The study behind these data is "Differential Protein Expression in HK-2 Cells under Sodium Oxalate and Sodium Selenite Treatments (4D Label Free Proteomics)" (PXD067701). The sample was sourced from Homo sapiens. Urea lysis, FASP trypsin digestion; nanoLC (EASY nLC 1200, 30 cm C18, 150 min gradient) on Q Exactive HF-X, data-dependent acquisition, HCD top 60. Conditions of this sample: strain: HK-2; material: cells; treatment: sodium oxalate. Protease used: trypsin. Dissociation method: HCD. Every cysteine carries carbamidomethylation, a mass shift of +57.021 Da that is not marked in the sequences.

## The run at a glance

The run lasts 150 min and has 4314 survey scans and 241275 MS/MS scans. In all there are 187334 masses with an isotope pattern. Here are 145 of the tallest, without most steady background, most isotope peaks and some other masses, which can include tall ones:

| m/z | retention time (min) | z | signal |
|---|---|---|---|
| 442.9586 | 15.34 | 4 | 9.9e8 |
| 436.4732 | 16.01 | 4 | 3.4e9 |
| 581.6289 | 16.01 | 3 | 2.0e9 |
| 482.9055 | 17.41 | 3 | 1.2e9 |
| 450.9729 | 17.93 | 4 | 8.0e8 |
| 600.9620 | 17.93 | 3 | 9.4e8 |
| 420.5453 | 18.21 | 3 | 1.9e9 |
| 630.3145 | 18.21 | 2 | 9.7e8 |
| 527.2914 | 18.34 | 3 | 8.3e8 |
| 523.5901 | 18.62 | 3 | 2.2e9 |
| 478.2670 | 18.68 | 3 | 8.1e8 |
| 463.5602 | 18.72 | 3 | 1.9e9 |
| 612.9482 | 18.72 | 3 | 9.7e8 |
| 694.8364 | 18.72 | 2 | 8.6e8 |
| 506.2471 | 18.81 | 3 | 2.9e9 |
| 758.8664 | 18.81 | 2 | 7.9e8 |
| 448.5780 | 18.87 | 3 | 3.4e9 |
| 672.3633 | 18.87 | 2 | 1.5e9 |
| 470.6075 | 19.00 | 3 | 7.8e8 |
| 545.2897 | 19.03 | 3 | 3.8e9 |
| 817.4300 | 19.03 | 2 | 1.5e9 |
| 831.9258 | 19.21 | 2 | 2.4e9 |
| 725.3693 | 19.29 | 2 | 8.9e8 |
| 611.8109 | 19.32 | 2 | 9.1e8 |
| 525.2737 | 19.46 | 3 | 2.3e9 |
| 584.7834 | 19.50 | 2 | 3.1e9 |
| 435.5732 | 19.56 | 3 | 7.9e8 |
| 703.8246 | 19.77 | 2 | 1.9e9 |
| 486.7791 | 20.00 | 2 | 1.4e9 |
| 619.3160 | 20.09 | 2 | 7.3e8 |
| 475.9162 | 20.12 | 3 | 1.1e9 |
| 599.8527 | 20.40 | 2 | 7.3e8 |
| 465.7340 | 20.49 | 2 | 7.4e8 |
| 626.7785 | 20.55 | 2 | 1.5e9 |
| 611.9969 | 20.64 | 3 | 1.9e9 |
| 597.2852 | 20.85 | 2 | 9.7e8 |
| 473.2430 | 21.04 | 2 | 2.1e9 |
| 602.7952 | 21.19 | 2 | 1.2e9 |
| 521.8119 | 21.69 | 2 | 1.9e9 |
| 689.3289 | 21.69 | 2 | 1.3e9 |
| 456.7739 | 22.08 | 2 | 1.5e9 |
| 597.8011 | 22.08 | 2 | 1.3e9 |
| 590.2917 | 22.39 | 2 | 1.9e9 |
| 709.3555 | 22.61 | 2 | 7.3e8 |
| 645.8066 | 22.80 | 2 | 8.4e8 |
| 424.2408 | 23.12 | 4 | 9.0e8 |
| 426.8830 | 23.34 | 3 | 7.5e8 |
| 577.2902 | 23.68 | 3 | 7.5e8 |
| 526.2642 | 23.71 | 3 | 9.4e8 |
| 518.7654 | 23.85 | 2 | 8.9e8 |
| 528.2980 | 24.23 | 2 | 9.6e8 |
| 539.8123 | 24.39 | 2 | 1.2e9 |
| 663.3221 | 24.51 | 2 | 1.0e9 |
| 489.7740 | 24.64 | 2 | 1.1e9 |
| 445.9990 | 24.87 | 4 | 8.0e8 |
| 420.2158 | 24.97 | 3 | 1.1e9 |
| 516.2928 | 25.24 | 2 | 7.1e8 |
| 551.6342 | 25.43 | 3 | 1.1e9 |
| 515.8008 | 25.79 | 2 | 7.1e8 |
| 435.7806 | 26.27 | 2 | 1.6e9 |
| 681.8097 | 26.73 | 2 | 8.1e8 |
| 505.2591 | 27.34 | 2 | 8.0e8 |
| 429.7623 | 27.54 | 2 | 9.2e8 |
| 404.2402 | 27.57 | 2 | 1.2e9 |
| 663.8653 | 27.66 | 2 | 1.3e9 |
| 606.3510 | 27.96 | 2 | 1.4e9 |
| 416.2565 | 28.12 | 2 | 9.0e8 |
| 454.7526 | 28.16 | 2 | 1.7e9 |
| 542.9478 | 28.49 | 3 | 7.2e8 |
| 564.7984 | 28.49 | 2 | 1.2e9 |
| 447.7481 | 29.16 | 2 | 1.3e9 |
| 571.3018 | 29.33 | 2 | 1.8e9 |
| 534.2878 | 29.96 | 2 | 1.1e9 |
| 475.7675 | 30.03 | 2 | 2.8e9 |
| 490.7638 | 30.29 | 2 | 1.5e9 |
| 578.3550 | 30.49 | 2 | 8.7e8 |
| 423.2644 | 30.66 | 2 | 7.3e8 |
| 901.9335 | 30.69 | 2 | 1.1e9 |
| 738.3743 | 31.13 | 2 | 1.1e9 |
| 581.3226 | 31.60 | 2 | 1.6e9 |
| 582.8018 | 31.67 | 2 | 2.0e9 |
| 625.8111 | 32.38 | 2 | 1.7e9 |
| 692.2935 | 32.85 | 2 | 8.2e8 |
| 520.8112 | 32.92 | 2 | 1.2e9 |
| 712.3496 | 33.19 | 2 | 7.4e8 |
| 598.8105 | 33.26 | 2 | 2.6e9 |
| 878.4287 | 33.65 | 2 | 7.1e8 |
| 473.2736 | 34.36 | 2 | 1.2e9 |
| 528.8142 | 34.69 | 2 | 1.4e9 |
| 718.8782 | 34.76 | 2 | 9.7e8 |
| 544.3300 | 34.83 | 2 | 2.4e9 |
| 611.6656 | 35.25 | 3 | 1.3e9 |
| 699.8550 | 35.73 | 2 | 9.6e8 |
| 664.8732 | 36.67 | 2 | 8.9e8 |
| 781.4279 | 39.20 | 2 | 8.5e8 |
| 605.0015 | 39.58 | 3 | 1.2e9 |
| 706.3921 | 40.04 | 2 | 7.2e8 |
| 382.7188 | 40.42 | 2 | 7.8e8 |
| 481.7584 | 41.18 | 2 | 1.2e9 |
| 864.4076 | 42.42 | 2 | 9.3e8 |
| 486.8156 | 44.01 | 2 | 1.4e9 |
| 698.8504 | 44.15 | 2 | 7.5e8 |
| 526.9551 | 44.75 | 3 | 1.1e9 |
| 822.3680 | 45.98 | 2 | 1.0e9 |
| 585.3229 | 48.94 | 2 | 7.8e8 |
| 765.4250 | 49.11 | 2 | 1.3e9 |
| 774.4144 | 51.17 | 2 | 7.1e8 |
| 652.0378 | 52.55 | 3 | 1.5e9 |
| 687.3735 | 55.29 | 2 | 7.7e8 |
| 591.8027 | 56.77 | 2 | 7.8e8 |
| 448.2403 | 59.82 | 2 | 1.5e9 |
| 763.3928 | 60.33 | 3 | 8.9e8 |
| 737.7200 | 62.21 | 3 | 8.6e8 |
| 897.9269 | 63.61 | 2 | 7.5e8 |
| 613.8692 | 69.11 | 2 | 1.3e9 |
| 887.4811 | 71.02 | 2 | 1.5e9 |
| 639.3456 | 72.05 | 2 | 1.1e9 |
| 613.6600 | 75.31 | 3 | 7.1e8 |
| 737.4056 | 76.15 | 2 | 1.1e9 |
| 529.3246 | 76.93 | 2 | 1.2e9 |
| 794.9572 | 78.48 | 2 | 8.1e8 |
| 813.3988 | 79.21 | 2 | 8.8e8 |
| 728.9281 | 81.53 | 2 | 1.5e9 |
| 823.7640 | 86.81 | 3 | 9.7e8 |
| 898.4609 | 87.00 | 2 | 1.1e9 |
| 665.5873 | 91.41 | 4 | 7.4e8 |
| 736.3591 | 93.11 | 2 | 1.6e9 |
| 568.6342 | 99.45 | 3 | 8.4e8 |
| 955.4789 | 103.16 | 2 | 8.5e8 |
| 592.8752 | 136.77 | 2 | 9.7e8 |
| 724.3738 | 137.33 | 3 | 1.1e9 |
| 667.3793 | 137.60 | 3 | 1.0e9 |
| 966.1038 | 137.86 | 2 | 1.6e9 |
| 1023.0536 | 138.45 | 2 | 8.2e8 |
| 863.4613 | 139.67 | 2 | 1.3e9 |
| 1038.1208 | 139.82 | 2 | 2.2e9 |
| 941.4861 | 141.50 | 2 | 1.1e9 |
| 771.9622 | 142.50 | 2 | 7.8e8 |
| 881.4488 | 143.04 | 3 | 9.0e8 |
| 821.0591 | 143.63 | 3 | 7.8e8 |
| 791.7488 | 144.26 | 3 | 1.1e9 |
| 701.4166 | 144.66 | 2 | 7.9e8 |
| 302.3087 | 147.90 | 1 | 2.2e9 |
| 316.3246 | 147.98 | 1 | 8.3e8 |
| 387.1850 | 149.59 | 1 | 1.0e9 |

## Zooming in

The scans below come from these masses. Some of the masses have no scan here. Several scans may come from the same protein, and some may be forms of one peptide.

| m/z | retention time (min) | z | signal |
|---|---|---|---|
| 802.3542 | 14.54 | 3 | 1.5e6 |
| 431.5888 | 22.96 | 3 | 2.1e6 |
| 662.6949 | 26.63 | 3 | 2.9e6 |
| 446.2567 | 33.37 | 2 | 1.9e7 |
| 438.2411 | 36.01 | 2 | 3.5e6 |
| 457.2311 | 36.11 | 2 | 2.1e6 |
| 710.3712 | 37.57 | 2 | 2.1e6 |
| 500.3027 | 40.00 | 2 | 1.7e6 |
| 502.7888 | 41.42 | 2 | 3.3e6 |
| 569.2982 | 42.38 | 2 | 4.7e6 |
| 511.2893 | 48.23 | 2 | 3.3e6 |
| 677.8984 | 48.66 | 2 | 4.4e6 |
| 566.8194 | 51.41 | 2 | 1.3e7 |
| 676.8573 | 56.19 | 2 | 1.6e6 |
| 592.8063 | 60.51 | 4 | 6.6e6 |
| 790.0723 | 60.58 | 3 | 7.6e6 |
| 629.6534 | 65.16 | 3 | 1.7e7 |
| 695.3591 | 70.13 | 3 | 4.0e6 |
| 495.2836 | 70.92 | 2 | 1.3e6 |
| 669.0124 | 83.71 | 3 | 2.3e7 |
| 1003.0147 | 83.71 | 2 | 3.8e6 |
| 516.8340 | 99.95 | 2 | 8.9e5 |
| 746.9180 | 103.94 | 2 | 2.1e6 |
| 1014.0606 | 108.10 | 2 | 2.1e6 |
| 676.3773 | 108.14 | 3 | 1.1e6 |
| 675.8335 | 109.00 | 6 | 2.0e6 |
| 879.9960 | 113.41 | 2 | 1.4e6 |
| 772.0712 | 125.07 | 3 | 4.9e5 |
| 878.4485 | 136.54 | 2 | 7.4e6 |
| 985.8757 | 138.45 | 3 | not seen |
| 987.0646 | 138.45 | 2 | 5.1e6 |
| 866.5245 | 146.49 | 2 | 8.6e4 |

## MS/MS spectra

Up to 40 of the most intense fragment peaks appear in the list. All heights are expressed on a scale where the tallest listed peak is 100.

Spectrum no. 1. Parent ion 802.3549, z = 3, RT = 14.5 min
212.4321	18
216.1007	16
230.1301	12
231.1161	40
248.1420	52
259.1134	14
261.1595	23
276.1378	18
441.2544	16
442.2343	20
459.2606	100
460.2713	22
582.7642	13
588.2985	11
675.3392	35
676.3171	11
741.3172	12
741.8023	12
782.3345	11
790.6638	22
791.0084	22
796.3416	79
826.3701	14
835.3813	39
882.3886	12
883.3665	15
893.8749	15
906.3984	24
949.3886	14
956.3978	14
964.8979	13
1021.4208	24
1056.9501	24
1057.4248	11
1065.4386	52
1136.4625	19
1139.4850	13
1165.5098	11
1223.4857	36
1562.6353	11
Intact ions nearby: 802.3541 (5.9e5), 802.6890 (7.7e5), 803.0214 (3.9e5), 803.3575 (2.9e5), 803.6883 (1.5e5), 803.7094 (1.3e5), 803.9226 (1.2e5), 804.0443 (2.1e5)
Fragment matches: 261.1595 [y2] | 459.2606 [y4] | 230.1301 [y4(2+)] | 588.2985 [y5] | 675.3392 [y6] | 906.3984 [y8] | 1021.4208 [y9] | 1136.4625 [y10] | 1223.4857 [y11] | 1562.6353 [y15] | 893.8749 [y17(2+)] | 1065.4386 [y20(2+)] | 276.1378 [b2] | 441.2544 [y4-H2O] | 442.2343 [y4-NH3] | 949.3886 [y18-NH3(2+)] | 1056.9501 [y20-NH3(2+)] | 882.3886 [b8-H2O] | 883.3665 [b8-NH3] | 1165.5098 [b11-NH3] | 582.7642 [b11-H2O(2+)] | 741.3172 [b14-H2O(2+)] | 741.8023 [b14-NH3(2+)] | 248.1420 [a2] | 796.3416 [precursor-H2O(3+)]
Best match: QFSQQSHGPGQSDDACSEPTNK
Estimated confidence: very high
Next best: none close
From: a variant or close relative of Hepatocyte nuclear factor 1-beta (HNF1B, P35680)

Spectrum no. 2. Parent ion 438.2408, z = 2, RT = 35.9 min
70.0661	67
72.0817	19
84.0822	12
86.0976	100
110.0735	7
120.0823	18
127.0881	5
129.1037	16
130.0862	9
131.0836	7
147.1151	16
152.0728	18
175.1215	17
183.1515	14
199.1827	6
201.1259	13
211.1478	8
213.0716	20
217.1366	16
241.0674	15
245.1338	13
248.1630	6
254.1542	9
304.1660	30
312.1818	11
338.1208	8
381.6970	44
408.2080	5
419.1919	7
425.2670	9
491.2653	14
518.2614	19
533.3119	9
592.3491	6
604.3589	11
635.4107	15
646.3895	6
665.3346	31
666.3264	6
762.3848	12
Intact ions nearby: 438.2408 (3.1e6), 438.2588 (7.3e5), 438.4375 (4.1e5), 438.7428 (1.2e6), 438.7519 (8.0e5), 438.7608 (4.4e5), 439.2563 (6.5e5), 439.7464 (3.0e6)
Fragment matches: 175.1215 [y1] | 304.1660 [y2] | 419.1919 [y3] | 518.2614 [y4] | 665.3346 [y5] | 762.3848 [y6] | 381.6970 [y6(2+)] | 211.1478 [b2] | 183.1515 [a2] | 217.1366 [PF-CO internal] | 245.1338 [PF internal] | 70.0661 [immonium P] | 72.0817 [immonium V] | 86.0976 [immonium L/I] | 120.0823 [immonium F]
Best match: LPFVDER
Estimated confidence: very high
Next best: none close
From: 5'-3' exoribonuclease 2 (XRN2, Q9H0D6)

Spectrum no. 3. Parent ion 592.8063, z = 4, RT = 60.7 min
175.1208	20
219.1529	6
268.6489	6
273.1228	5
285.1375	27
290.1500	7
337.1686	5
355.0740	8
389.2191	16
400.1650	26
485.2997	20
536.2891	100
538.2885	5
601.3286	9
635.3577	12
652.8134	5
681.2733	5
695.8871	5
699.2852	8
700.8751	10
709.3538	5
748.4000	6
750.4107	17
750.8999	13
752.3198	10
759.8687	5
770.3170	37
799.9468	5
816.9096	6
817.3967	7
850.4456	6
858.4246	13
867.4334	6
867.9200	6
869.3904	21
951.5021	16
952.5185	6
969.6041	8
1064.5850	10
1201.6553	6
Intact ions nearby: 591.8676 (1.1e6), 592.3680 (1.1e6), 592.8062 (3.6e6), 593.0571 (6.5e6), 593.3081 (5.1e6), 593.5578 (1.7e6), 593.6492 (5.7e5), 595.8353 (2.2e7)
Fragment matches: 175.1208 [y1] | 290.1500 [y2] | 389.2191 [y3] | 536.2891 [y4] | 268.6489 [y4(2+)] | 635.3577 [y5] | 850.4456 [y7] | 951.5021 [y8] | 1064.5850 [y9] | 1201.6553 [y10] | 601.3286 [y10(2+)] | 700.8751 [y12(2+)] | 750.4107 [y13(2+)] | 799.9468 [y14(2+)] | 285.1375 [b2] | 400.1650 [b3] | 699.2852 [b6] | 770.3170 [b7] | 869.3904 [b8] | 652.8134 [b12(2+)] | 709.3538 [b13(2+)] | 816.9096 [b15(2+)] | 867.4334 [b16(2+)] | 273.1228 [y2-NH3] | 681.2733 [b6-H2O] | 858.4246 [b16-H2O(2+)] | 337.1686 [AQH internal]
Best match: FHDPDSAVVAQHLTNTVFVDR
Estimated confidence: very high
Next best: none close
From: Serine/arginine-rich splicing factor 11 (SRSF11, Q05519)

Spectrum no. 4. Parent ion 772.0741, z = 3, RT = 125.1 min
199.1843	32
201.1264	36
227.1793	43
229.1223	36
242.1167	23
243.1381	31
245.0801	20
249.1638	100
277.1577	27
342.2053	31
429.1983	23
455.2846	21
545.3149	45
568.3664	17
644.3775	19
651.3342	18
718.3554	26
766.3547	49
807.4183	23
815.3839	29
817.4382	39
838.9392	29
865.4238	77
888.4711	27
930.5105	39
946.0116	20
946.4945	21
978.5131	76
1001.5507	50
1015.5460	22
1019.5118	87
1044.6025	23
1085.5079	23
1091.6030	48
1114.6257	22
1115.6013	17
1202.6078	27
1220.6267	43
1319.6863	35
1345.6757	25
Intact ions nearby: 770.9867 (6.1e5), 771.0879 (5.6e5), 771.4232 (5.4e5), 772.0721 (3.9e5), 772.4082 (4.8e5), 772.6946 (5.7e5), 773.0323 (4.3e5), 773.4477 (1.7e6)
Fragment matches: 545.3149 [y5] | 644.3775 [y6] | 1015.5460 [y9] | 838.9392 [y15(2+)] | 888.4711 [y16(2+)] | 1019.5118 [y18(2+)] | 277.1577 [b2] | 249.1638 [a2] | 342.2053 [ELV internal]
Best match: YLFDVSMLSDKEELVGAELR
Estimated confidence: high
Next best: none close
From: Growth/differentiation factor 6 (GDF6, Q6KF10)

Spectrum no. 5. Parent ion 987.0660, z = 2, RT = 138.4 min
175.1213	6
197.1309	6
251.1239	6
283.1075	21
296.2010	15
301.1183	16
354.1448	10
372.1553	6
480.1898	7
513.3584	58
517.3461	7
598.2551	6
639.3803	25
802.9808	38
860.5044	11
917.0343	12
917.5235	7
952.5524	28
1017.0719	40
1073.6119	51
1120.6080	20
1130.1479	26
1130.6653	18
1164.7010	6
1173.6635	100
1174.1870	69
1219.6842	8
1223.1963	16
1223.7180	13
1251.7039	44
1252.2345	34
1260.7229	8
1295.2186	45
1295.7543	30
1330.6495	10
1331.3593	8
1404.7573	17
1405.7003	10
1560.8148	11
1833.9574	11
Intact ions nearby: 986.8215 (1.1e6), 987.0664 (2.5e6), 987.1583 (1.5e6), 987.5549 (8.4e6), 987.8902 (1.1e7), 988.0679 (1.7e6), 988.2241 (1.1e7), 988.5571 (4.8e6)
Fragment matches: 1404.7573 [y14] | 1560.8148 [y16] | 197.1309 [b2-H2O] | 296.2010 [b3-H2O]
Best match: ITVVGVGQVGMACAISILGK
Estimated confidence: low
Next best: none close
From: L-lactate dehydrogenase B chain (LDHB, P07195), if the peptide is right

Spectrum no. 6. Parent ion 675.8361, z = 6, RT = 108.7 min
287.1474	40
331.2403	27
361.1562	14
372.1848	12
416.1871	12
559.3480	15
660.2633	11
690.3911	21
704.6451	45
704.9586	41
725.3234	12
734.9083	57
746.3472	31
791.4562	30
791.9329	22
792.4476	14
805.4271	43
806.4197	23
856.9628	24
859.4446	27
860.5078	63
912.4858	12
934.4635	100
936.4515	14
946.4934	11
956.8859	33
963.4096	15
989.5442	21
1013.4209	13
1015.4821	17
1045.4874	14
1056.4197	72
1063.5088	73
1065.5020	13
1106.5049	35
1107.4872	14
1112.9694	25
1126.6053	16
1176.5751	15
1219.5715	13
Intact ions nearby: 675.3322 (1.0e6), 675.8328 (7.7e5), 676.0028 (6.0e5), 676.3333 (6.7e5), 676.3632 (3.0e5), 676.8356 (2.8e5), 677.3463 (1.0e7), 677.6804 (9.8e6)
Fragment matches: 860.5078 [y7] | 989.5442 [y8] | 1126.6053 [y9] | 734.9083 [y13(2+)] | 791.4562 [y14(2+)] | 856.9628 [y15(2+)] | 934.4635 [y25(3+)] | 963.4096 [b17(2+)] | 1056.4197 [b19(2+)] | 1112.9694 [b20(2+)]
Best match: AQPNHDPNTHHCLCGADADLIMLGLATHEPNFTIIR
Estimated confidence: high
Next best: none close
From: 5'-3' exoribonuclease 2 (XRN2, Q9H0D6)

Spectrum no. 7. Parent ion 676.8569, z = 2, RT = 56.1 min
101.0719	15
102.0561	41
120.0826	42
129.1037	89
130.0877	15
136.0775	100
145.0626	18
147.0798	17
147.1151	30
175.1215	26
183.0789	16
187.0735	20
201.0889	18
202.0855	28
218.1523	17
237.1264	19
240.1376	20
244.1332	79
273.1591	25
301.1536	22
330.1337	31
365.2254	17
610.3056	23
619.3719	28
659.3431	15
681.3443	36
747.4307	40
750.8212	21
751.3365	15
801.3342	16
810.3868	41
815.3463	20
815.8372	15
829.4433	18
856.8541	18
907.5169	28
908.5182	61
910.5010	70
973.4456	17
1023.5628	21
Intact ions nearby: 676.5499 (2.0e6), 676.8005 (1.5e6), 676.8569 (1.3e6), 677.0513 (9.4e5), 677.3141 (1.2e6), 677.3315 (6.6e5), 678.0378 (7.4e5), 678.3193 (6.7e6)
Fragment matches: 175.1215 [y1] | 619.3719 [y5] | 747.4307 [y6] | 910.5010 [y7] | 1023.5628 [y8] | 201.0889 [b2] | 330.1337 [b3] | 183.0789 [b2-H2O] | 102.0561 [a1] | 101.0719 [immonium Q] | 136.0775 [immonium Y]
Best match: EAEIYQTVMLR
Estimated confidence: very high
Next best: none close
From: TGF-beta receptor type-1 (TGFBR1, P36897) (or a close relative)

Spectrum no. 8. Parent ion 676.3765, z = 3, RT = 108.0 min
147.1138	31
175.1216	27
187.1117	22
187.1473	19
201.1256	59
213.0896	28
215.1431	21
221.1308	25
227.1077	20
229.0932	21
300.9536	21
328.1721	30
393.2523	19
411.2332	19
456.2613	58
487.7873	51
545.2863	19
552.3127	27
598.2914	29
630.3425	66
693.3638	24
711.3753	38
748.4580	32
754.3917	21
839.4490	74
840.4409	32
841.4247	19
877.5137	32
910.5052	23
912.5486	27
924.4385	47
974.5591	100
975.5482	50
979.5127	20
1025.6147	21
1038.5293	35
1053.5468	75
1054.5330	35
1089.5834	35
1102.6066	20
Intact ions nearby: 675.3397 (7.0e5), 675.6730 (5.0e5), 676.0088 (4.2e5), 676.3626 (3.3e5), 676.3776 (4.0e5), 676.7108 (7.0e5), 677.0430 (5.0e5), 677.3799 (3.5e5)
Fragment matches: 147.1138 [y1] | 393.2523 [y3] | 748.4580 [y6] | 877.5137 [y7] | 974.5591 [y8] | 487.7873 [y8(2+)] | 1089.5834 [y9] | 545.2863 [y9(2+)] | 456.2613 [b4] | 711.3753 [b7] | 839.4490 [b8] | 1053.5468 [b10] | 693.3638 [b7-H2O] | 213.0896 [DP internal] | 598.2914 [PGTQVD internal]
Best match: [Acetyl]-SGLRPGTQVDPEIELFVK
Estimated confidence: very high
Next best: none close
From: Chloride intracellular channel protein 2 (CLIC2, O15247)

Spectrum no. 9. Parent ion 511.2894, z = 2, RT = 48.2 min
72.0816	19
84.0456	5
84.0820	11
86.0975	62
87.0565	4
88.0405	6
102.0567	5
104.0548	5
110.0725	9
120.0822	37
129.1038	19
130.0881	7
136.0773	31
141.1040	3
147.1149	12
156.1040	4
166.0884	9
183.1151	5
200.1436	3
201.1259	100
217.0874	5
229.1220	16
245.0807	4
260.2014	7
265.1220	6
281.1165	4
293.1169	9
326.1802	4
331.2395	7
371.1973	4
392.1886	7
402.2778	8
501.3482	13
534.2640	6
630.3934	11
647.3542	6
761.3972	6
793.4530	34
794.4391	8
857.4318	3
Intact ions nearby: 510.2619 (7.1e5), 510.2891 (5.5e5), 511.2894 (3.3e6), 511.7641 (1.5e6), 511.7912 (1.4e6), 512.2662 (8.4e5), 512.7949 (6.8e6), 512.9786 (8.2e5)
Fragment matches: 147.1149 [y1] | 260.2014 [y2] | 331.2395 [y3] | 402.2778 [y4] | 501.3482 [y5] | 630.3934 [y6] | 793.4530 [y7] | 229.1220 [b2] | 392.1886 [b3] | 129.1038 [y1-H2O] | 130.0881 [y1-NH3] | 88.0405 [a1] | 201.1259 [a2] | 265.1220 [YE-CO internal] | 293.1169 [YE internal] | 371.1973 [EVAA internal] | 72.0816 [immonium V] | 84.0456 [immonium E-H2O] | 84.0820 [immonium K-NH3] | 86.0975 [immonium L/I] | 102.0567 [immonium E] | 136.0773 [immonium Y]
Best match: DIYEVAALK
Estimated confidence: very high
Next best: none close
From: Two pore channel protein 1 (TPCN1, Q9ULQ1)

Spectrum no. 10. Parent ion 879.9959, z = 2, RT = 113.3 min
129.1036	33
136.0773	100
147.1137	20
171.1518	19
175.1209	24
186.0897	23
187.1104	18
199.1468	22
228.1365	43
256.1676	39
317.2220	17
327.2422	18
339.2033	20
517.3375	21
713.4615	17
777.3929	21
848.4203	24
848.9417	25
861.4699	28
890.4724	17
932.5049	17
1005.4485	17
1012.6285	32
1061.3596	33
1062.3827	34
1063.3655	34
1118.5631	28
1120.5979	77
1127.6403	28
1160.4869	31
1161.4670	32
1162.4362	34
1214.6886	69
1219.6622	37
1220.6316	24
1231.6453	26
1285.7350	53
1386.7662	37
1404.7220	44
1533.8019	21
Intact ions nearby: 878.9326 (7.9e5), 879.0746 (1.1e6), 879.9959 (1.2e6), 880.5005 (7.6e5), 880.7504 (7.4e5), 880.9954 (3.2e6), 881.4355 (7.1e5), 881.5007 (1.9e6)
Fragment matches: 147.1137 [y1] | 317.2220 [y3] | 517.3375 [y5] | 861.4699 [y8] | 932.5049 [y9] | 1120.5979 [y11] | 1219.6622 [y12] | 1404.7220 [y14] | 199.1468 [b2] | 256.1676 [b3] | 129.1036 [y1-H2O] | 187.1104 [y2-NH3] | 171.1518 [a2]
Best match: VVGVGQVGMACAISILGK
Estimated confidence: very high
Next best: none close
From: L-lactate dehydrogenase B chain (LDHB, P07195)

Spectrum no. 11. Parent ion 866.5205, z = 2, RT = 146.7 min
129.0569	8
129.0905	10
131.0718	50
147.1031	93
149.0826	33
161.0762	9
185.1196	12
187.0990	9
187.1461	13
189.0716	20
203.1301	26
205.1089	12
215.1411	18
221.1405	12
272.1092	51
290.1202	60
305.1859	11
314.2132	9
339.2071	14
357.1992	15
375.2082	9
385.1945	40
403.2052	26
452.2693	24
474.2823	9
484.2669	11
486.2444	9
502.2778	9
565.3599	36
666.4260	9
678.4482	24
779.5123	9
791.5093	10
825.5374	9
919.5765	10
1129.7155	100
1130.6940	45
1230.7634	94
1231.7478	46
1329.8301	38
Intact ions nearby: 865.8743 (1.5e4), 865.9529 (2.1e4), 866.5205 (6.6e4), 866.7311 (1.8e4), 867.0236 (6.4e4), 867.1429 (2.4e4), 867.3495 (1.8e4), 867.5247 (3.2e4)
Fragment matches: 305.1859 [y3] | 791.5093 [y7] | 919.5765 [y8] | 1129.7155 [y10] | 565.3599 [y10(2+)] | 1230.7634 [y11] | 1329.8301 [y12] | 189.0716 [b2] | 290.1202 [b3] | 403.2052 [b4] | 502.2778 [b5] | 272.1092 [b3-H2O] | 385.1945 [b4-H2O] | 484.2669 [b5-H2O] | 161.0762 [a2] | 375.2082 [a4] | 474.2823 [a5] | 187.1461 [TL-CO internal] | 215.1411 [TL internal] | 314.2132 [TLV internal] | 339.2071 [PLQ internal]
Best match: GMTLVTPLQLLLFASK
Estimated confidence: very high
Next best: none close
From: ATP-dependent RNA helicase A (DHX9, Q08211)

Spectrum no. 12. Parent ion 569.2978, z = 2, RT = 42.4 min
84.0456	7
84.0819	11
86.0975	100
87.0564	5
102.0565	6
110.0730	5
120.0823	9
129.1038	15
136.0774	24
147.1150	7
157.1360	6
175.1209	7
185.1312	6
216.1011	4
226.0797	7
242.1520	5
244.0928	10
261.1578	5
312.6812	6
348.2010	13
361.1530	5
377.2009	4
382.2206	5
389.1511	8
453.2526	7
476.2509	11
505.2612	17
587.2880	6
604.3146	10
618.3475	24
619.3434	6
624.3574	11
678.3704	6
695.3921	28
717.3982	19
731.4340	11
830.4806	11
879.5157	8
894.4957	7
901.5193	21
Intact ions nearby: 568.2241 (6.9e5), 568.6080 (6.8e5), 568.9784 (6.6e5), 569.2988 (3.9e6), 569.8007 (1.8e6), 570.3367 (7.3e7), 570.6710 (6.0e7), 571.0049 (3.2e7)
Fragment matches: 175.1209 [y1] | 377.2009 [y3] | 505.2612 [y4] | 618.3475 [y5] | 731.4340 [y6] | 894.4957 [y7] | 244.0928 [b2] | 389.1511 [b3-H2O] | 102.0565 [a1] | 216.1011 [a2] | 242.1520 [IQ internal] | 84.0456 [immonium E-H2O] | 86.0975 [immonium L/I] | 87.0564 [immonium N] | 136.0774 [immonium Y]
Best match: ENYLIQMAR
Estimated confidence: very high
Next best: none close
From: Programmed cell death protein 5 (PDCD5, O14737)

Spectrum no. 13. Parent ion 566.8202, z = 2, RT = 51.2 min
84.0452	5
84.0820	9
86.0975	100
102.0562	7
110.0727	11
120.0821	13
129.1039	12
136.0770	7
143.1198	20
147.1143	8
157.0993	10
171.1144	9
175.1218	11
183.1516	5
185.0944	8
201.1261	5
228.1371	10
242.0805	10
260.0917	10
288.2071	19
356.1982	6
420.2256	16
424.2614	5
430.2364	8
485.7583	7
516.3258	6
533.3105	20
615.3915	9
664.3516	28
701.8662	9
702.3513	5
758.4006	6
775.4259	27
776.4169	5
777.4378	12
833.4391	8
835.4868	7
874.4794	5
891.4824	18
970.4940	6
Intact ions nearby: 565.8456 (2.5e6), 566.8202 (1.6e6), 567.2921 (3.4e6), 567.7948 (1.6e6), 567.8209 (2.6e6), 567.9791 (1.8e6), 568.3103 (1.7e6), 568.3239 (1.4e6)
Fragment matches: 175.1218 [y1] | 420.2256 [y4] | 533.3105 [y5] | 664.3516 [y6] | 777.4378 [y7] | 891.4824 [y8] | 356.1982 [b4] | 143.1198 [GI-CO internal] | 171.1144 [GI internal] | 228.1371 [IN internal] | 86.0975 [immonium L/I]
Best match: AGINLMIGSTR
Estimated confidence: very high
Next best: none close
From: ATP-dependent RNA helicase A (DHX9, Q08211)

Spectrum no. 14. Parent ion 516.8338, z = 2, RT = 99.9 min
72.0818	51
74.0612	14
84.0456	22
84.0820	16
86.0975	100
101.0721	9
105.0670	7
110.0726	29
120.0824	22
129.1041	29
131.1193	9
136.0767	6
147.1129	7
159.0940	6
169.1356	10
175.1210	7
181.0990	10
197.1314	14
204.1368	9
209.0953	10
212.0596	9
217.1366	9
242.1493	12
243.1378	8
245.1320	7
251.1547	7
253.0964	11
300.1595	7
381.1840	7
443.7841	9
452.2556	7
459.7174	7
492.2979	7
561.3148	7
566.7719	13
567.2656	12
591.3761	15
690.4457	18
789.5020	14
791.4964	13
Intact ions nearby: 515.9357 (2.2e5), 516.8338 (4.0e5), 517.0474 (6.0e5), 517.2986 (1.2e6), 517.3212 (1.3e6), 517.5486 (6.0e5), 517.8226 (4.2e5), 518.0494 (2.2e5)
Fragment matches: 147.1129 [y1] | 452.2556 [y4] | 791.4964 [y7] | 242.1493 [b2] | 84.0456 [immonium Q-NH3] | 84.0820 [immonium K-NH3] | 86.0975 [immonium L/I] | 101.0721 [immonium Q] | 120.0824 [immonium F]
Best match: LQLLLFASK
Estimated confidence: very low
Next best: none close
From: ATP-dependent RNA helicase A (DHX9, Q08211), if the peptide is right

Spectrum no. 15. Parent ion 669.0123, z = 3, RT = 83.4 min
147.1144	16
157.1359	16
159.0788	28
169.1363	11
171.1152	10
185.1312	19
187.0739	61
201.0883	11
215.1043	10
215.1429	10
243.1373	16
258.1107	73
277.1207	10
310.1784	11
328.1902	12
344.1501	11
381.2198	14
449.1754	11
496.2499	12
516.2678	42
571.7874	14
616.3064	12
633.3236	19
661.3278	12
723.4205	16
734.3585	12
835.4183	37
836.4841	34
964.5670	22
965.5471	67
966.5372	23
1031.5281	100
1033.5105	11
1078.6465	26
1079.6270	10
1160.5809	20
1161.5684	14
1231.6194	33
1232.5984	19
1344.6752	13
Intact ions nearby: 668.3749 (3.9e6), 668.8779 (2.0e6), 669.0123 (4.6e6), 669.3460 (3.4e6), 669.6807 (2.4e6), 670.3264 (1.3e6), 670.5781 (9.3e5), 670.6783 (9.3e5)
Fragment matches: 147.1144 [y1] | 496.2499 [y4] | 734.3585 [y6] | 1031.5281 [y9] | 516.2678 [y9(2+)] | 1160.5809 [y10] | 1231.6194 [y11] | 616.3064 [y11(2+)] | 1344.6752 [y12] | 171.1152 [b2] | 661.3278 [b6] | 571.7874 [y10-H2O(2+)] | 835.4183 [y15-H2O(2+)] | 328.1902 [DVI internal] | 344.1501 [EDV internal] | 449.1754 [GFED internal]
Best match: LGFEDVIAEPVTTHSFDK
Estimated confidence: high
Next best: none close
From: Caveolin-2 (CAV2, P51636)

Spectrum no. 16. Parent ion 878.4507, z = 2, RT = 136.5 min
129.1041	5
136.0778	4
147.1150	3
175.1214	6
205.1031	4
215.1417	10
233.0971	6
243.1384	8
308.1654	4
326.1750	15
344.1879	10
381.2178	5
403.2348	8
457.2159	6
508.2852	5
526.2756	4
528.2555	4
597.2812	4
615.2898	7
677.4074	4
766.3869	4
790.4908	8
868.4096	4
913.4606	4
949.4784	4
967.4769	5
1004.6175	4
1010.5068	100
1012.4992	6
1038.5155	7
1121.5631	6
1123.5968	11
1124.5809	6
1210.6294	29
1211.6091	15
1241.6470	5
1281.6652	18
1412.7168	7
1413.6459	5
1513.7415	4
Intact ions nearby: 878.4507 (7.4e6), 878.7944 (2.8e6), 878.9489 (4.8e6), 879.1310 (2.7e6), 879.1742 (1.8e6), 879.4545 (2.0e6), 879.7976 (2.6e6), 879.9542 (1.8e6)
Fragment matches: 175.1214 [y1] | 403.2348 [y3] | 766.3869 [y6] | 913.4606 [y7] | 1010.5068 [y8] | 1123.5968 [y9] | 1210.6294 [y10] | 1281.6652 [y11] | 1412.7168 [y12] | 1513.7415 [y13] | 243.1384 [b2] | 344.1879 [b3] | 326.1750 [b3-H2O] | 457.2159 [b4-H2O] | 528.2555 [b5-H2O] | 615.2898 [b6-H2O] | 215.1417 [a2] | 205.1031 [TM-CO internal] | 233.0971 [TM internal]
Best match: ELTMASLPFTFDVER
Estimated confidence: very high
Next best: none close
From: 5'-3' exoribonuclease 2 (XRN2, Q9H0D6)

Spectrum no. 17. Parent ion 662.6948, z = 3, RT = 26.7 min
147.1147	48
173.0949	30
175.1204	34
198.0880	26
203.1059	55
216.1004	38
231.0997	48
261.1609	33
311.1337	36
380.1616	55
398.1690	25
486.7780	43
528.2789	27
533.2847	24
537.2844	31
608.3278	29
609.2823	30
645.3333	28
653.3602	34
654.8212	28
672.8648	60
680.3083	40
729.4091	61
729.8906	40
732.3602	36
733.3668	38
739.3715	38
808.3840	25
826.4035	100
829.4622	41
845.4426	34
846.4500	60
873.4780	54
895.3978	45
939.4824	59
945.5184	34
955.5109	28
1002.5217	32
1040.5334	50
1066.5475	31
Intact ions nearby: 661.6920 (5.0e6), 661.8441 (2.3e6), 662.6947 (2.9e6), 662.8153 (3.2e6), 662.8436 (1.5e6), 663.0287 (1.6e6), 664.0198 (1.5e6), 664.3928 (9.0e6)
Fragment matches: 147.1147 [y1] | 203.1059 [y3(2+)] | 873.4780 [y7] | 1002.5217 [y8] | 672.8648 [y12(2+)] | 729.4091 [y13(2+)] | 829.4622 [y15(2+)] | 311.1337 [b3-H2O] | 398.1690 [b4-H2O] | 173.0949 [a2]
Best match: EAQSLISAAIEPDKKEEK
Estimated confidence: high
Next best: none close
From: Serine/arginine-rich splicing factor 11 (SRSF11, Q05519)

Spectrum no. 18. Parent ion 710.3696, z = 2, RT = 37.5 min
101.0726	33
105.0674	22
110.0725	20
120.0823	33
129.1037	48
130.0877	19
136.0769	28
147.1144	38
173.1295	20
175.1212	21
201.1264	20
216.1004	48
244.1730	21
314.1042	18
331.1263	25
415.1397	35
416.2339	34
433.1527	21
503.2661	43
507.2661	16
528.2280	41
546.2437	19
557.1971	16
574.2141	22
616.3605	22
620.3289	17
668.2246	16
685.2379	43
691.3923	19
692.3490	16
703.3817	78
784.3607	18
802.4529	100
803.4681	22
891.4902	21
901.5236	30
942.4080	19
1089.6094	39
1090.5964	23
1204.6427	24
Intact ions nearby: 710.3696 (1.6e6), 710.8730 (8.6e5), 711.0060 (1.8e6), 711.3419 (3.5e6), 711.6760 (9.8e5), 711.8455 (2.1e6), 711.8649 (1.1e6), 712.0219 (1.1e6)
Fragment matches: 147.1144 [y1] | 507.2661 [y4] | 691.3923 [y6] | 1089.6094 [y10] | 1204.6427 [y11] | 216.1004 [b2] | 331.1263 [b3] | 129.1037 [y1-H2O] | 130.0877 [y1-NH3] | 314.1042 [b3-NH3] | 101.0726 [immonium Q]
Best match: SQDPTTVALCISK
Estimated confidence: very high
Next best: none close
From: Nectin-2 (NECTIN2, Q92692)

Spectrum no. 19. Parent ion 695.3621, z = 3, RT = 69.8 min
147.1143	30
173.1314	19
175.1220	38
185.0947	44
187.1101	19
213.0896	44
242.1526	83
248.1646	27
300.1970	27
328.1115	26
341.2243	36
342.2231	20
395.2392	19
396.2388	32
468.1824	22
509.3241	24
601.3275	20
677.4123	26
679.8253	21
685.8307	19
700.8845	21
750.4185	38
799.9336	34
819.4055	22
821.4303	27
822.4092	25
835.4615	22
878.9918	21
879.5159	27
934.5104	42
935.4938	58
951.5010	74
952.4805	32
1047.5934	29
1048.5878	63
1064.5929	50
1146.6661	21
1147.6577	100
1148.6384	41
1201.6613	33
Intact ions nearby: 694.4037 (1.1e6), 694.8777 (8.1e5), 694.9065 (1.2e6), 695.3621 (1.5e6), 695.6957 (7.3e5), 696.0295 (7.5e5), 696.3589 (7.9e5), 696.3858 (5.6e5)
Relative to scan 3, the neutral mass is about 284.13 Da lighter. Recurring here: that scan's y1, y8, y9, y10, y10(2+), y12(2+), y13(2+) and y14(2+).
Fragment matches: 175.1220 [y1] | 951.5010 [y8] | 1064.5929 [y9] | 1201.6613 [y10] | 601.3275 [y10(2+)] | 700.8845 [y12(2+)] | 750.4185 [y13(2+)] | 799.9336 [y14(2+)] | 835.4615 [y15(2+)] | 878.9918 [y16(2+)] | 213.0896 [b2] | 328.1115 [b3] | 468.1824 [b5-H2O] | 185.0947 [a2] | 341.2243 [AVVA internal]
Best match: DPDSAVVAQHLTNTVFVDR
Estimated confidence: high
Next best: none close
From: Serine/arginine-rich splicing factor 11 (SRSF11, Q05519)

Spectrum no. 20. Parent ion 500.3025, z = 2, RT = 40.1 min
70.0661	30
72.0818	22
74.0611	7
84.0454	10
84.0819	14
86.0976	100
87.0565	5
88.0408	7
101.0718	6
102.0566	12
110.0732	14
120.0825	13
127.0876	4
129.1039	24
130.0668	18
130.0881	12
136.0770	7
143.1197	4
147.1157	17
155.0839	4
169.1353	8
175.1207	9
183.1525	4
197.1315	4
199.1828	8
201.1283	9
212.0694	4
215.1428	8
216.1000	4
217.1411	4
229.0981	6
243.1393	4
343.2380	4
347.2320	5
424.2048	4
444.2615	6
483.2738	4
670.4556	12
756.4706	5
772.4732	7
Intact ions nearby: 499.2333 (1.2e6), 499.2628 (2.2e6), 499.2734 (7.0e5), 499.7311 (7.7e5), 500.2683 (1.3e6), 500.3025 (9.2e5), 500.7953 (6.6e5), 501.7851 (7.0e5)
Fragment matches: 147.1157 [y1] | 347.2320 [y3] | 670.4556 [y6] | 129.1039 [y1-H2O] | 130.0881 [y1-NH3] | 212.0694 [b2-NH3] | 87.0565 [a1] | 216.1000 [NT internal] | 70.0661 [immonium P] | 74.0611 [immonium T] | 84.0819 [immonium K-NH3] | 86.0976 [immonium L/I]
Best match: NNTPLLSLK
Estimated confidence: low
Next best: none close
From: Two pore channel protein 1 (TPCN1, Q9ULQ1), if the peptide is right

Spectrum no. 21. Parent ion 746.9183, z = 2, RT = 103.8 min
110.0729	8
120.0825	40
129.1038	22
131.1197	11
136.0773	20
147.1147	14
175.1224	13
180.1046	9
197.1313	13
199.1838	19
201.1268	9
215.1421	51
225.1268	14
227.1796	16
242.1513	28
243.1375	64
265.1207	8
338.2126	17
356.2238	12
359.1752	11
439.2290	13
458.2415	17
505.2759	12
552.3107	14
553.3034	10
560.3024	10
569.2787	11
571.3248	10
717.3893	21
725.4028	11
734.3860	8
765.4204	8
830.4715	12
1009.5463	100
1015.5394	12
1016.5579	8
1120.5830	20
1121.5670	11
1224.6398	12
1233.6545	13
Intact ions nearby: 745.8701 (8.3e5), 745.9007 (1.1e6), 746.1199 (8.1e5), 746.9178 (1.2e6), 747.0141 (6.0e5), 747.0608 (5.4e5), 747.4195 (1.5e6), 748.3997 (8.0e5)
Fragment matches: 147.1147 [y1] | 439.2290 [y3] | 552.3107 [y4] | 765.4204 [y6] | 1009.5463 [y8] | 505.2759 [y8(2+)] | 243.1375 [b2] | 356.2238 [b3] | 129.1038 [y1-H2O] | 1120.5830 [y9-NH3] | 560.3024 [y9-H2O(2+)] | 1233.6545 [y10-NH3] | 225.1268 [b2-H2O] | 338.2126 [b3-H2O] | 215.1421 [a2] | 199.1838 [LL-CO internal] | 227.1796 [LL internal] | 242.1513 [LQ internal] | 359.1752 [PFN internal] | 120.0825 [immonium F] | 136.0773 [immonium Y]
Best match: ELLQPFNVLYEK
Estimated confidence: very high
Next best: none close
From: Proliferation-associated protein 2G4 (PA2G4, Q9UQ80)

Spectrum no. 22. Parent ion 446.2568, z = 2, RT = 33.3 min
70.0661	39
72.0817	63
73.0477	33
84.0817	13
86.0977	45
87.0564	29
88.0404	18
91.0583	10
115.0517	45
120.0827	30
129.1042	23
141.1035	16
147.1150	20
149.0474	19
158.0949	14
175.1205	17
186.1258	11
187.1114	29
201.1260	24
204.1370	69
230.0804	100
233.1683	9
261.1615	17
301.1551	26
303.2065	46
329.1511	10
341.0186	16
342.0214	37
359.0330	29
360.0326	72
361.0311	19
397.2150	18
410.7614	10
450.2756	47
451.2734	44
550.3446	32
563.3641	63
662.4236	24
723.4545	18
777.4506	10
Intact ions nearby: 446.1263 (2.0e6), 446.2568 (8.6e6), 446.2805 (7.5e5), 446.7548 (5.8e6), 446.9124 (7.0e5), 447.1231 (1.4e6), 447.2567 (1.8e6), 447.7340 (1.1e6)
Fragment matches: 147.1150 [y1] | 204.1370 [y2] | 303.2065 [y3] | 450.2756 [y4] | 563.3641 [y5] | 662.4236 [y6] | 777.4506 [y7] | 115.0517 [b2] | 230.0804 [b3] | 329.1511 [b4] | 129.1042 [y1-H2O] | 186.1258 [y2-H2O] | 187.1114 [y2-NH3] | 87.0564 [a2] | 301.1551 [a4] | 233.1683 [LF-CO internal] | 261.1615 [LF internal] | 72.0817 [immonium V] | 84.0817 [immonium K-NH3] | 86.0977 [immonium L/I] | 88.0404 [immonium D] | 120.0827 [immonium F]
Best match: GGDVLFVGK
Estimated confidence: very high
Next best: none close
From: 5'-3' exoribonuclease 2 (XRN2, Q9H0D6)

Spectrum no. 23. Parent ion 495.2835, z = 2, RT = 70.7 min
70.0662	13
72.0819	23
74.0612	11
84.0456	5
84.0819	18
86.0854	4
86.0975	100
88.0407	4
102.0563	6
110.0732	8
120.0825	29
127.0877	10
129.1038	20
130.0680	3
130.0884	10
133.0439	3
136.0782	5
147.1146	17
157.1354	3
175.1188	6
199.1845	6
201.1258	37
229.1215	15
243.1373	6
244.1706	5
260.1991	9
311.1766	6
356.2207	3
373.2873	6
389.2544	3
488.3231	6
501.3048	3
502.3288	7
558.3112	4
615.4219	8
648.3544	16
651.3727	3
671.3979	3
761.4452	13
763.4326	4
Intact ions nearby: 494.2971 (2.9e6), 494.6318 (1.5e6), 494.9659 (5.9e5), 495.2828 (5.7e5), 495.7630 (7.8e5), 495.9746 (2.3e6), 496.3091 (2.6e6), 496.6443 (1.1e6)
Fragment matches: 175.1188 [y1] | 389.2544 [y3] | 488.3231 [y4] | 648.3544 [y5] | 761.4452 [y6] | 229.1215 [b2] | 88.0407 [a1] | 201.1258 [a2] | 72.0819 [immonium V] | 74.0612 [immonium T] | 86.0975 [immonium L/I] | 133.0439 [immonium C(cam)]
Best match: DILCVLTR
Estimated confidence: very high
Next best: none close
From: ATP-dependent DNA helicase DDX31 (DDX31, Q9H8H2)

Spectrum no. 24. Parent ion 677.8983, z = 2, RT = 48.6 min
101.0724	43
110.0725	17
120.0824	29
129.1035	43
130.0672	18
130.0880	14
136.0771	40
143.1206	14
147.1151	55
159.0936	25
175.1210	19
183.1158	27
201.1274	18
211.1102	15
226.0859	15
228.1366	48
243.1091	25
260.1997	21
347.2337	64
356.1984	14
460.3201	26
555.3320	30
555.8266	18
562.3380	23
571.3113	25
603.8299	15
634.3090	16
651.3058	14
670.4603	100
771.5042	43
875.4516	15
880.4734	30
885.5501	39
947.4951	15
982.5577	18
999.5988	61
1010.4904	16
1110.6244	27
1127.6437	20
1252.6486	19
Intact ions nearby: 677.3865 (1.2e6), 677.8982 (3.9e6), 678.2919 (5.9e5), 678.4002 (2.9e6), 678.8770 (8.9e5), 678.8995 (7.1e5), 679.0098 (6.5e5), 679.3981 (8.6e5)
Fragment matches: 147.1151 [y1] | 260.1997 [y2] | 347.2337 [y3] | 460.3201 [y4] | 670.4603 [y6] | 771.5042 [y7] | 885.5501 [y8] | 999.5988 [y9] | 1127.6437 [y10] | 228.1366 [b2] | 356.1984 [b3] | 129.1035 [y1-H2O] | 130.0880 [y1-NH3] | 982.5577 [y9-NH3] | 1110.6244 [y10-NH3] | 555.3320 [y10-H2O(2+)] | 555.8266 [y10-NH3(2+)] | 211.1102 [b2-NH3] | 183.1158 [LS-H2O internal] | 201.1274 [LS internal] | 101.0724 [immonium Q]
Best match: LNQNNTPLLSLK
Estimated confidence: very high
Next best: none close
From: Two pore channel protein 1 (TPCN1, Q9ULQ1)

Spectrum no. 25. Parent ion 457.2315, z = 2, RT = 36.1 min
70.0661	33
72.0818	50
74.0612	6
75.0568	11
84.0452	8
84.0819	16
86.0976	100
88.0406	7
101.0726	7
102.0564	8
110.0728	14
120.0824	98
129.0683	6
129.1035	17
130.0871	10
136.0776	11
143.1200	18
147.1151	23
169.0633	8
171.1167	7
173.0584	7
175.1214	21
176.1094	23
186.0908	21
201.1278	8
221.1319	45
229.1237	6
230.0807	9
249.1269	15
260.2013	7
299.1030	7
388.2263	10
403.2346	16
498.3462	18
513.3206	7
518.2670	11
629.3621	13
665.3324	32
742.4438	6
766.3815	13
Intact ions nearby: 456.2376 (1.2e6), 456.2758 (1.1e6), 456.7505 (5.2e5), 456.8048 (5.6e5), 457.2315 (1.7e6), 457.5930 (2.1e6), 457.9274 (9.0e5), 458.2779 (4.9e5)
Against scan 16, this peptide measures about 842.44 Da lighter. The peaks in common include that scan's y1, y3 and y6.
Fragment matches: 175.1214 [y1] | 403.2346 [y3] | 518.2670 [y4] | 665.3324 [y5] | 766.3815 [y6] | 249.1269 [b2] | 221.1319 [a2] | 72.0818 [immonium V] | 74.0612 [immonium T] | 84.0452 [immonium E-H2O] | 88.0406 [immonium D] | 102.0564 [immonium E] | 120.0824 [immonium F]
Best match: FTFDVER
Estimated confidence: very high
Next best: none close
From: 5'-3' exoribonuclease 2 (XRN2, Q9H0D6)

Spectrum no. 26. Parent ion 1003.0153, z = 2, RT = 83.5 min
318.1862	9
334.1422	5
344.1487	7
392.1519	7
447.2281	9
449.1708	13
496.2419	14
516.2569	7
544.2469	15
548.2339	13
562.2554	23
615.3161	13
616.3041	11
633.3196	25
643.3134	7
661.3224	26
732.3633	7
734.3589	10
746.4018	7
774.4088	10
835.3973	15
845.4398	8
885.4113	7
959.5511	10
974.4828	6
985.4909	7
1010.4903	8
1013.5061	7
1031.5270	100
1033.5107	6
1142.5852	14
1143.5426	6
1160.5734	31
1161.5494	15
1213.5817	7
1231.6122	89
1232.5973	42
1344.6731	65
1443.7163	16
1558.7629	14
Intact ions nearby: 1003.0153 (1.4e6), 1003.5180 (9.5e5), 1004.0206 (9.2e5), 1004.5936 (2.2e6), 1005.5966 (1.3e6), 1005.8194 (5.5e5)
The same neutral mass as scan 15, at another charge and at about the same time. The peaks in common include scan 15's y4, y6, y9, y9(2+), y10, y11, y11(2+) and y12.
Fragment matches: 496.2419 [y4] | 734.3589 [y6] | 835.3973 [y7] | 1031.5270 [y9] | 516.2569 [y9(2+)] | 1160.5734 [y10] | 1231.6122 [y11] | 616.3041 [y11(2+)] | 1344.6731 [y12] | 1558.7629 [y14] | 318.1862 [b3] | 447.2281 [b4] | 562.2554 [b5] | 661.3224 [b6] | 774.4088 [b7] | 845.4398 [b8] | 974.4828 [b9] | 1013.5061 [y9-H2O] | 1143.5426 [y10-NH3] | 1213.5817 [y11-H2O] | 544.2469 [b5-H2O] | 643.3134 [b6-H2O] | 334.1422 [GFE internal] | 344.1487 [EDV internal] | 449.1708 [GFED internal]
Best match: LGFEDVIAEPVTTHSFDK
Estimated confidence: very high
Next best: none close
From: Caveolin-2 (CAV2, P51636)

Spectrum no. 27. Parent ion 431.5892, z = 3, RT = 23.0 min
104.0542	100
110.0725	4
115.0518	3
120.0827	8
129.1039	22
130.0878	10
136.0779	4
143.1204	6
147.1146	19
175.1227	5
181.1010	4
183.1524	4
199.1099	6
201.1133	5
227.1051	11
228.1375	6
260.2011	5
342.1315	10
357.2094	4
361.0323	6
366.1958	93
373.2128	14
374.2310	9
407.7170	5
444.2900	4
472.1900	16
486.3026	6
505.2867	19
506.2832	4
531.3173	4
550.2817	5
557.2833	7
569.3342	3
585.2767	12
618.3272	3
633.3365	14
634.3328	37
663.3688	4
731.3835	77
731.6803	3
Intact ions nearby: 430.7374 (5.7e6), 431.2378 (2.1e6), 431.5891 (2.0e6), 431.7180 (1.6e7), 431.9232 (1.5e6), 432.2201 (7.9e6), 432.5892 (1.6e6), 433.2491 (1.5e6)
Fragment matches: 147.1146 [y1] | 260.2011 [y2] | 444.2900 [y4] | 531.3173 [y5] | 550.2817 [b6] | 663.3688 [b7] | 129.1039 [y1-H2O] | 130.0878 [y1-NH3] | 373.2128 [b8-NH3(2+)] | 110.0725 [immonium H]
Best match: NHVAAGLVSPSLK
Estimated confidence: high
Next best: none close
From: Serine/arginine-rich splicing factor 11 (SRSF11, Q05519)

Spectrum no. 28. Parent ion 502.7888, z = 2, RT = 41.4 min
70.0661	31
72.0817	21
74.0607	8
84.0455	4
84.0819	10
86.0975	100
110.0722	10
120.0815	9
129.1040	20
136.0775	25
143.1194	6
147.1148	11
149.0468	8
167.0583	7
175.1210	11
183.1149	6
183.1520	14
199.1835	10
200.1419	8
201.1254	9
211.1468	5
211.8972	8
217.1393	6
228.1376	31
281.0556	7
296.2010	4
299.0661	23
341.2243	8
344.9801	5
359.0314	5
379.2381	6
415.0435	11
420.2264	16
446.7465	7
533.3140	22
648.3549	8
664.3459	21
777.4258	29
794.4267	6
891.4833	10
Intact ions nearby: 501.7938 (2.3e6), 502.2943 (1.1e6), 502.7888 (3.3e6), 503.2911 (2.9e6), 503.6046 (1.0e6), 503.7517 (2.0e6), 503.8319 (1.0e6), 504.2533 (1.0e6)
Against scan 13, the neutral mass is about 128.06 Da lighter. The peaks in common include that scan's y1, y4, y5, y6, y7 and y8. Shifted by that mass: scan 13's b4 to 228.1376 (b2 here).
Fragment matches: 175.1210 [y1] | 420.2264 [y4] | 533.3140 [y5] | 664.3459 [y6] | 777.4258 [y7] | 891.4833 [y8] | 228.1376 [b2] | 341.2243 [b3] | 200.1419 [a2] | 74.0607 [immonium T] | 86.0975 [immonium L/I]
Best match: INLMIGSTR
Estimated confidence: very high
Next best: none close
From: ATP-dependent RNA helicase A (DHX9, Q08211)

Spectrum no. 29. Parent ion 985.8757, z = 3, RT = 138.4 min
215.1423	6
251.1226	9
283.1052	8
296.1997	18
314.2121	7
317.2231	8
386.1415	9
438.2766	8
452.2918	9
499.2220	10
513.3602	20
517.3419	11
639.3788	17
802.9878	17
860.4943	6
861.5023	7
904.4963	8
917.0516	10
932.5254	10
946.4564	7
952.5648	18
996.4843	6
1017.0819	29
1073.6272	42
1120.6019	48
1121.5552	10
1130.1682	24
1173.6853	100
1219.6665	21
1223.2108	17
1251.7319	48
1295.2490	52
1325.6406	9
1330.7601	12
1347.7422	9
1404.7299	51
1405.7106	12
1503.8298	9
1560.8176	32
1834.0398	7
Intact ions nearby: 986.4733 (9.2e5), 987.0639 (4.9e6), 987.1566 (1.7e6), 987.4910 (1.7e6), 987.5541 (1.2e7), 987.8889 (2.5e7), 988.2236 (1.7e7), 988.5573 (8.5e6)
Compared with scan 10, the neutral mass is about 1196.63 Da heavier. Shared peaks include scan 10's y3, y5, y9, y11, y12 and y14.
Fragment matches: 317.2231 [y3] | 517.3419 [y5] | 861.5023 [y8] | 932.5254 [y9] | 1120.6019 [y11] | 1219.6665 [y12] | 1347.7422 [y13] | 1404.7299 [y14] | 1503.8298 [y15] | 1560.8176 [y16] | 296.1997 [ITV-H2O internal] | 314.2121 [ITV internal]
Best match: EEATVPNNKITVVGVGQVGMACAISILGK
Estimated confidence: high
Next best: none close
From: L-lactate dehydrogenase B chain (LDHB, P07195)

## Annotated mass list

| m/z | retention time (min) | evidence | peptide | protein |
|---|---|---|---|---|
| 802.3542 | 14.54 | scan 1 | QFSQQSHGPGQSDDACSEPTNK | a variant or close relative of HNF1B |
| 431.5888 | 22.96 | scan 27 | NHVAAGLVSPSLK | SRSF11 |
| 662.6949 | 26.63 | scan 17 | EAQSLISAAIEPDKKEEK | SRSF11 |
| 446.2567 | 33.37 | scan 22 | GGDVLFVGK | XRN2 |
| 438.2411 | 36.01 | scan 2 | LPFVDER | XRN2 |
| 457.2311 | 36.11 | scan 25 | FTFDVER | XRN2 |
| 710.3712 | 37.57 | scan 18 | SQDPTTVALCISK | NECTIN2 |
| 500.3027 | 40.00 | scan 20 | NNTPLLSLK (only a guess) | TPCN1, if the peptide is right |
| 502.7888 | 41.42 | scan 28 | INLMIGSTR | DHX9 |
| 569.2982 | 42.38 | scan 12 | ENYLIQMAR | PDCD5 |
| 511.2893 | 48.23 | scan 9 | DIYEVAALK | TPCN1 |
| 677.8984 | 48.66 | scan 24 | LNQNNTPLLSLK | TPCN1 |
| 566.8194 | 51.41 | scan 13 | AGINLMIGSTR | DHX9 |
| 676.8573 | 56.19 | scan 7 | EAEIYQTVMLR | TGFBR1 (or a close relative) |
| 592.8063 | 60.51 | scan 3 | FHDPDSAVVAQHLTNTVFVDR | SRSF11 |
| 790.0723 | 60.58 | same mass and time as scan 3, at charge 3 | FHDPDSAVVAQHLTNTVFVDR | SRSF11 |
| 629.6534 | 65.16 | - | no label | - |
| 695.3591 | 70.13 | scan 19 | DPDSAVVAQHLTNTVFVDR | SRSF11 |
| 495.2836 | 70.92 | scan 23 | DILCVLTR | DDX31 |
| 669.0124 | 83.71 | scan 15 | LGFEDVIAEPVTTHSFDK | CAV2 |
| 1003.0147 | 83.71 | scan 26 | LGFEDVIAEPVTTHSFDK | CAV2 |
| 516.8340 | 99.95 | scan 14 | LQLLLFASK (only a guess) | DHX9, if the peptide is right |
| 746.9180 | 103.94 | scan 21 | ELLQPFNVLYEK | PA2G4 |
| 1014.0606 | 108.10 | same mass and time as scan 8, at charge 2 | [Acetyl]-SGLRPGTQVDPEIELFVK | CLIC2 |
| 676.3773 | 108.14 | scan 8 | [Acetyl]-SGLRPGTQVDPEIELFVK | CLIC2 |
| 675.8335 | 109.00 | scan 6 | AQPNHDPNTHHCLCGADADLIMLGLATHEPNFTIIR | XRN2 |
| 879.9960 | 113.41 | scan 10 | VVGVGQVGMACAISILGK | LDHB |
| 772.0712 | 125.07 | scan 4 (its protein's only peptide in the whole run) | YLFDVSMLSDKEELVGAELR | GDF6 (rests on one peptide) |
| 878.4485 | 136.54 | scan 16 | ELTMASLPFTFDVER | XRN2 |
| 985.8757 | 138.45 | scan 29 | EEATVPNNKITVVGVGQVGMACAISILGK | LDHB |
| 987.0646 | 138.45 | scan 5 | ITVVGVGQVGMACAISILGK (uncertain) | LDHB, if the peptide is right |
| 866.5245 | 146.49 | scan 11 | GMTLVTPLQLLLFASK | DHX9 |

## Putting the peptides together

- Scans 2, 6, 16, 22 and 25: 5 peptides of 5'-3' exoribonuclease 2 (XRN2, Q9H0D6). These scans cover residues 217-252, 316-330, 650-656 and 680-688 of its 950 residues.
- Scans 3, 17, 19 and 27: 4 peptides of Serine/arginine-rich splicing factor 11 (SRSF11, Q05519). These scans cover residues 83-103, 199-211 and 228-245 of its 484 residues.
- Scans 9 and 24: 2 peptides of Two pore channel protein 1 (TPCN1, Q9ULQ1). These scans cover residues 386-397 and 401-409 of its 816 residues. Scan 20 may belong here too.
- Scans 10 and 29: 2 peptides of L-lactate dehydrogenase B chain (LDHB, P07195). These scans cover residues 15-43 of its 334 residues. Scan 5 may belong here too.
- Scans 11, 13 and 28: 3 peptides of ATP-dependent RNA helicase A (DHX9, Q08211). These scans cover residues 1058-1073 and 1144-1154 of its 1270 residues. Scan 14 may belong here too.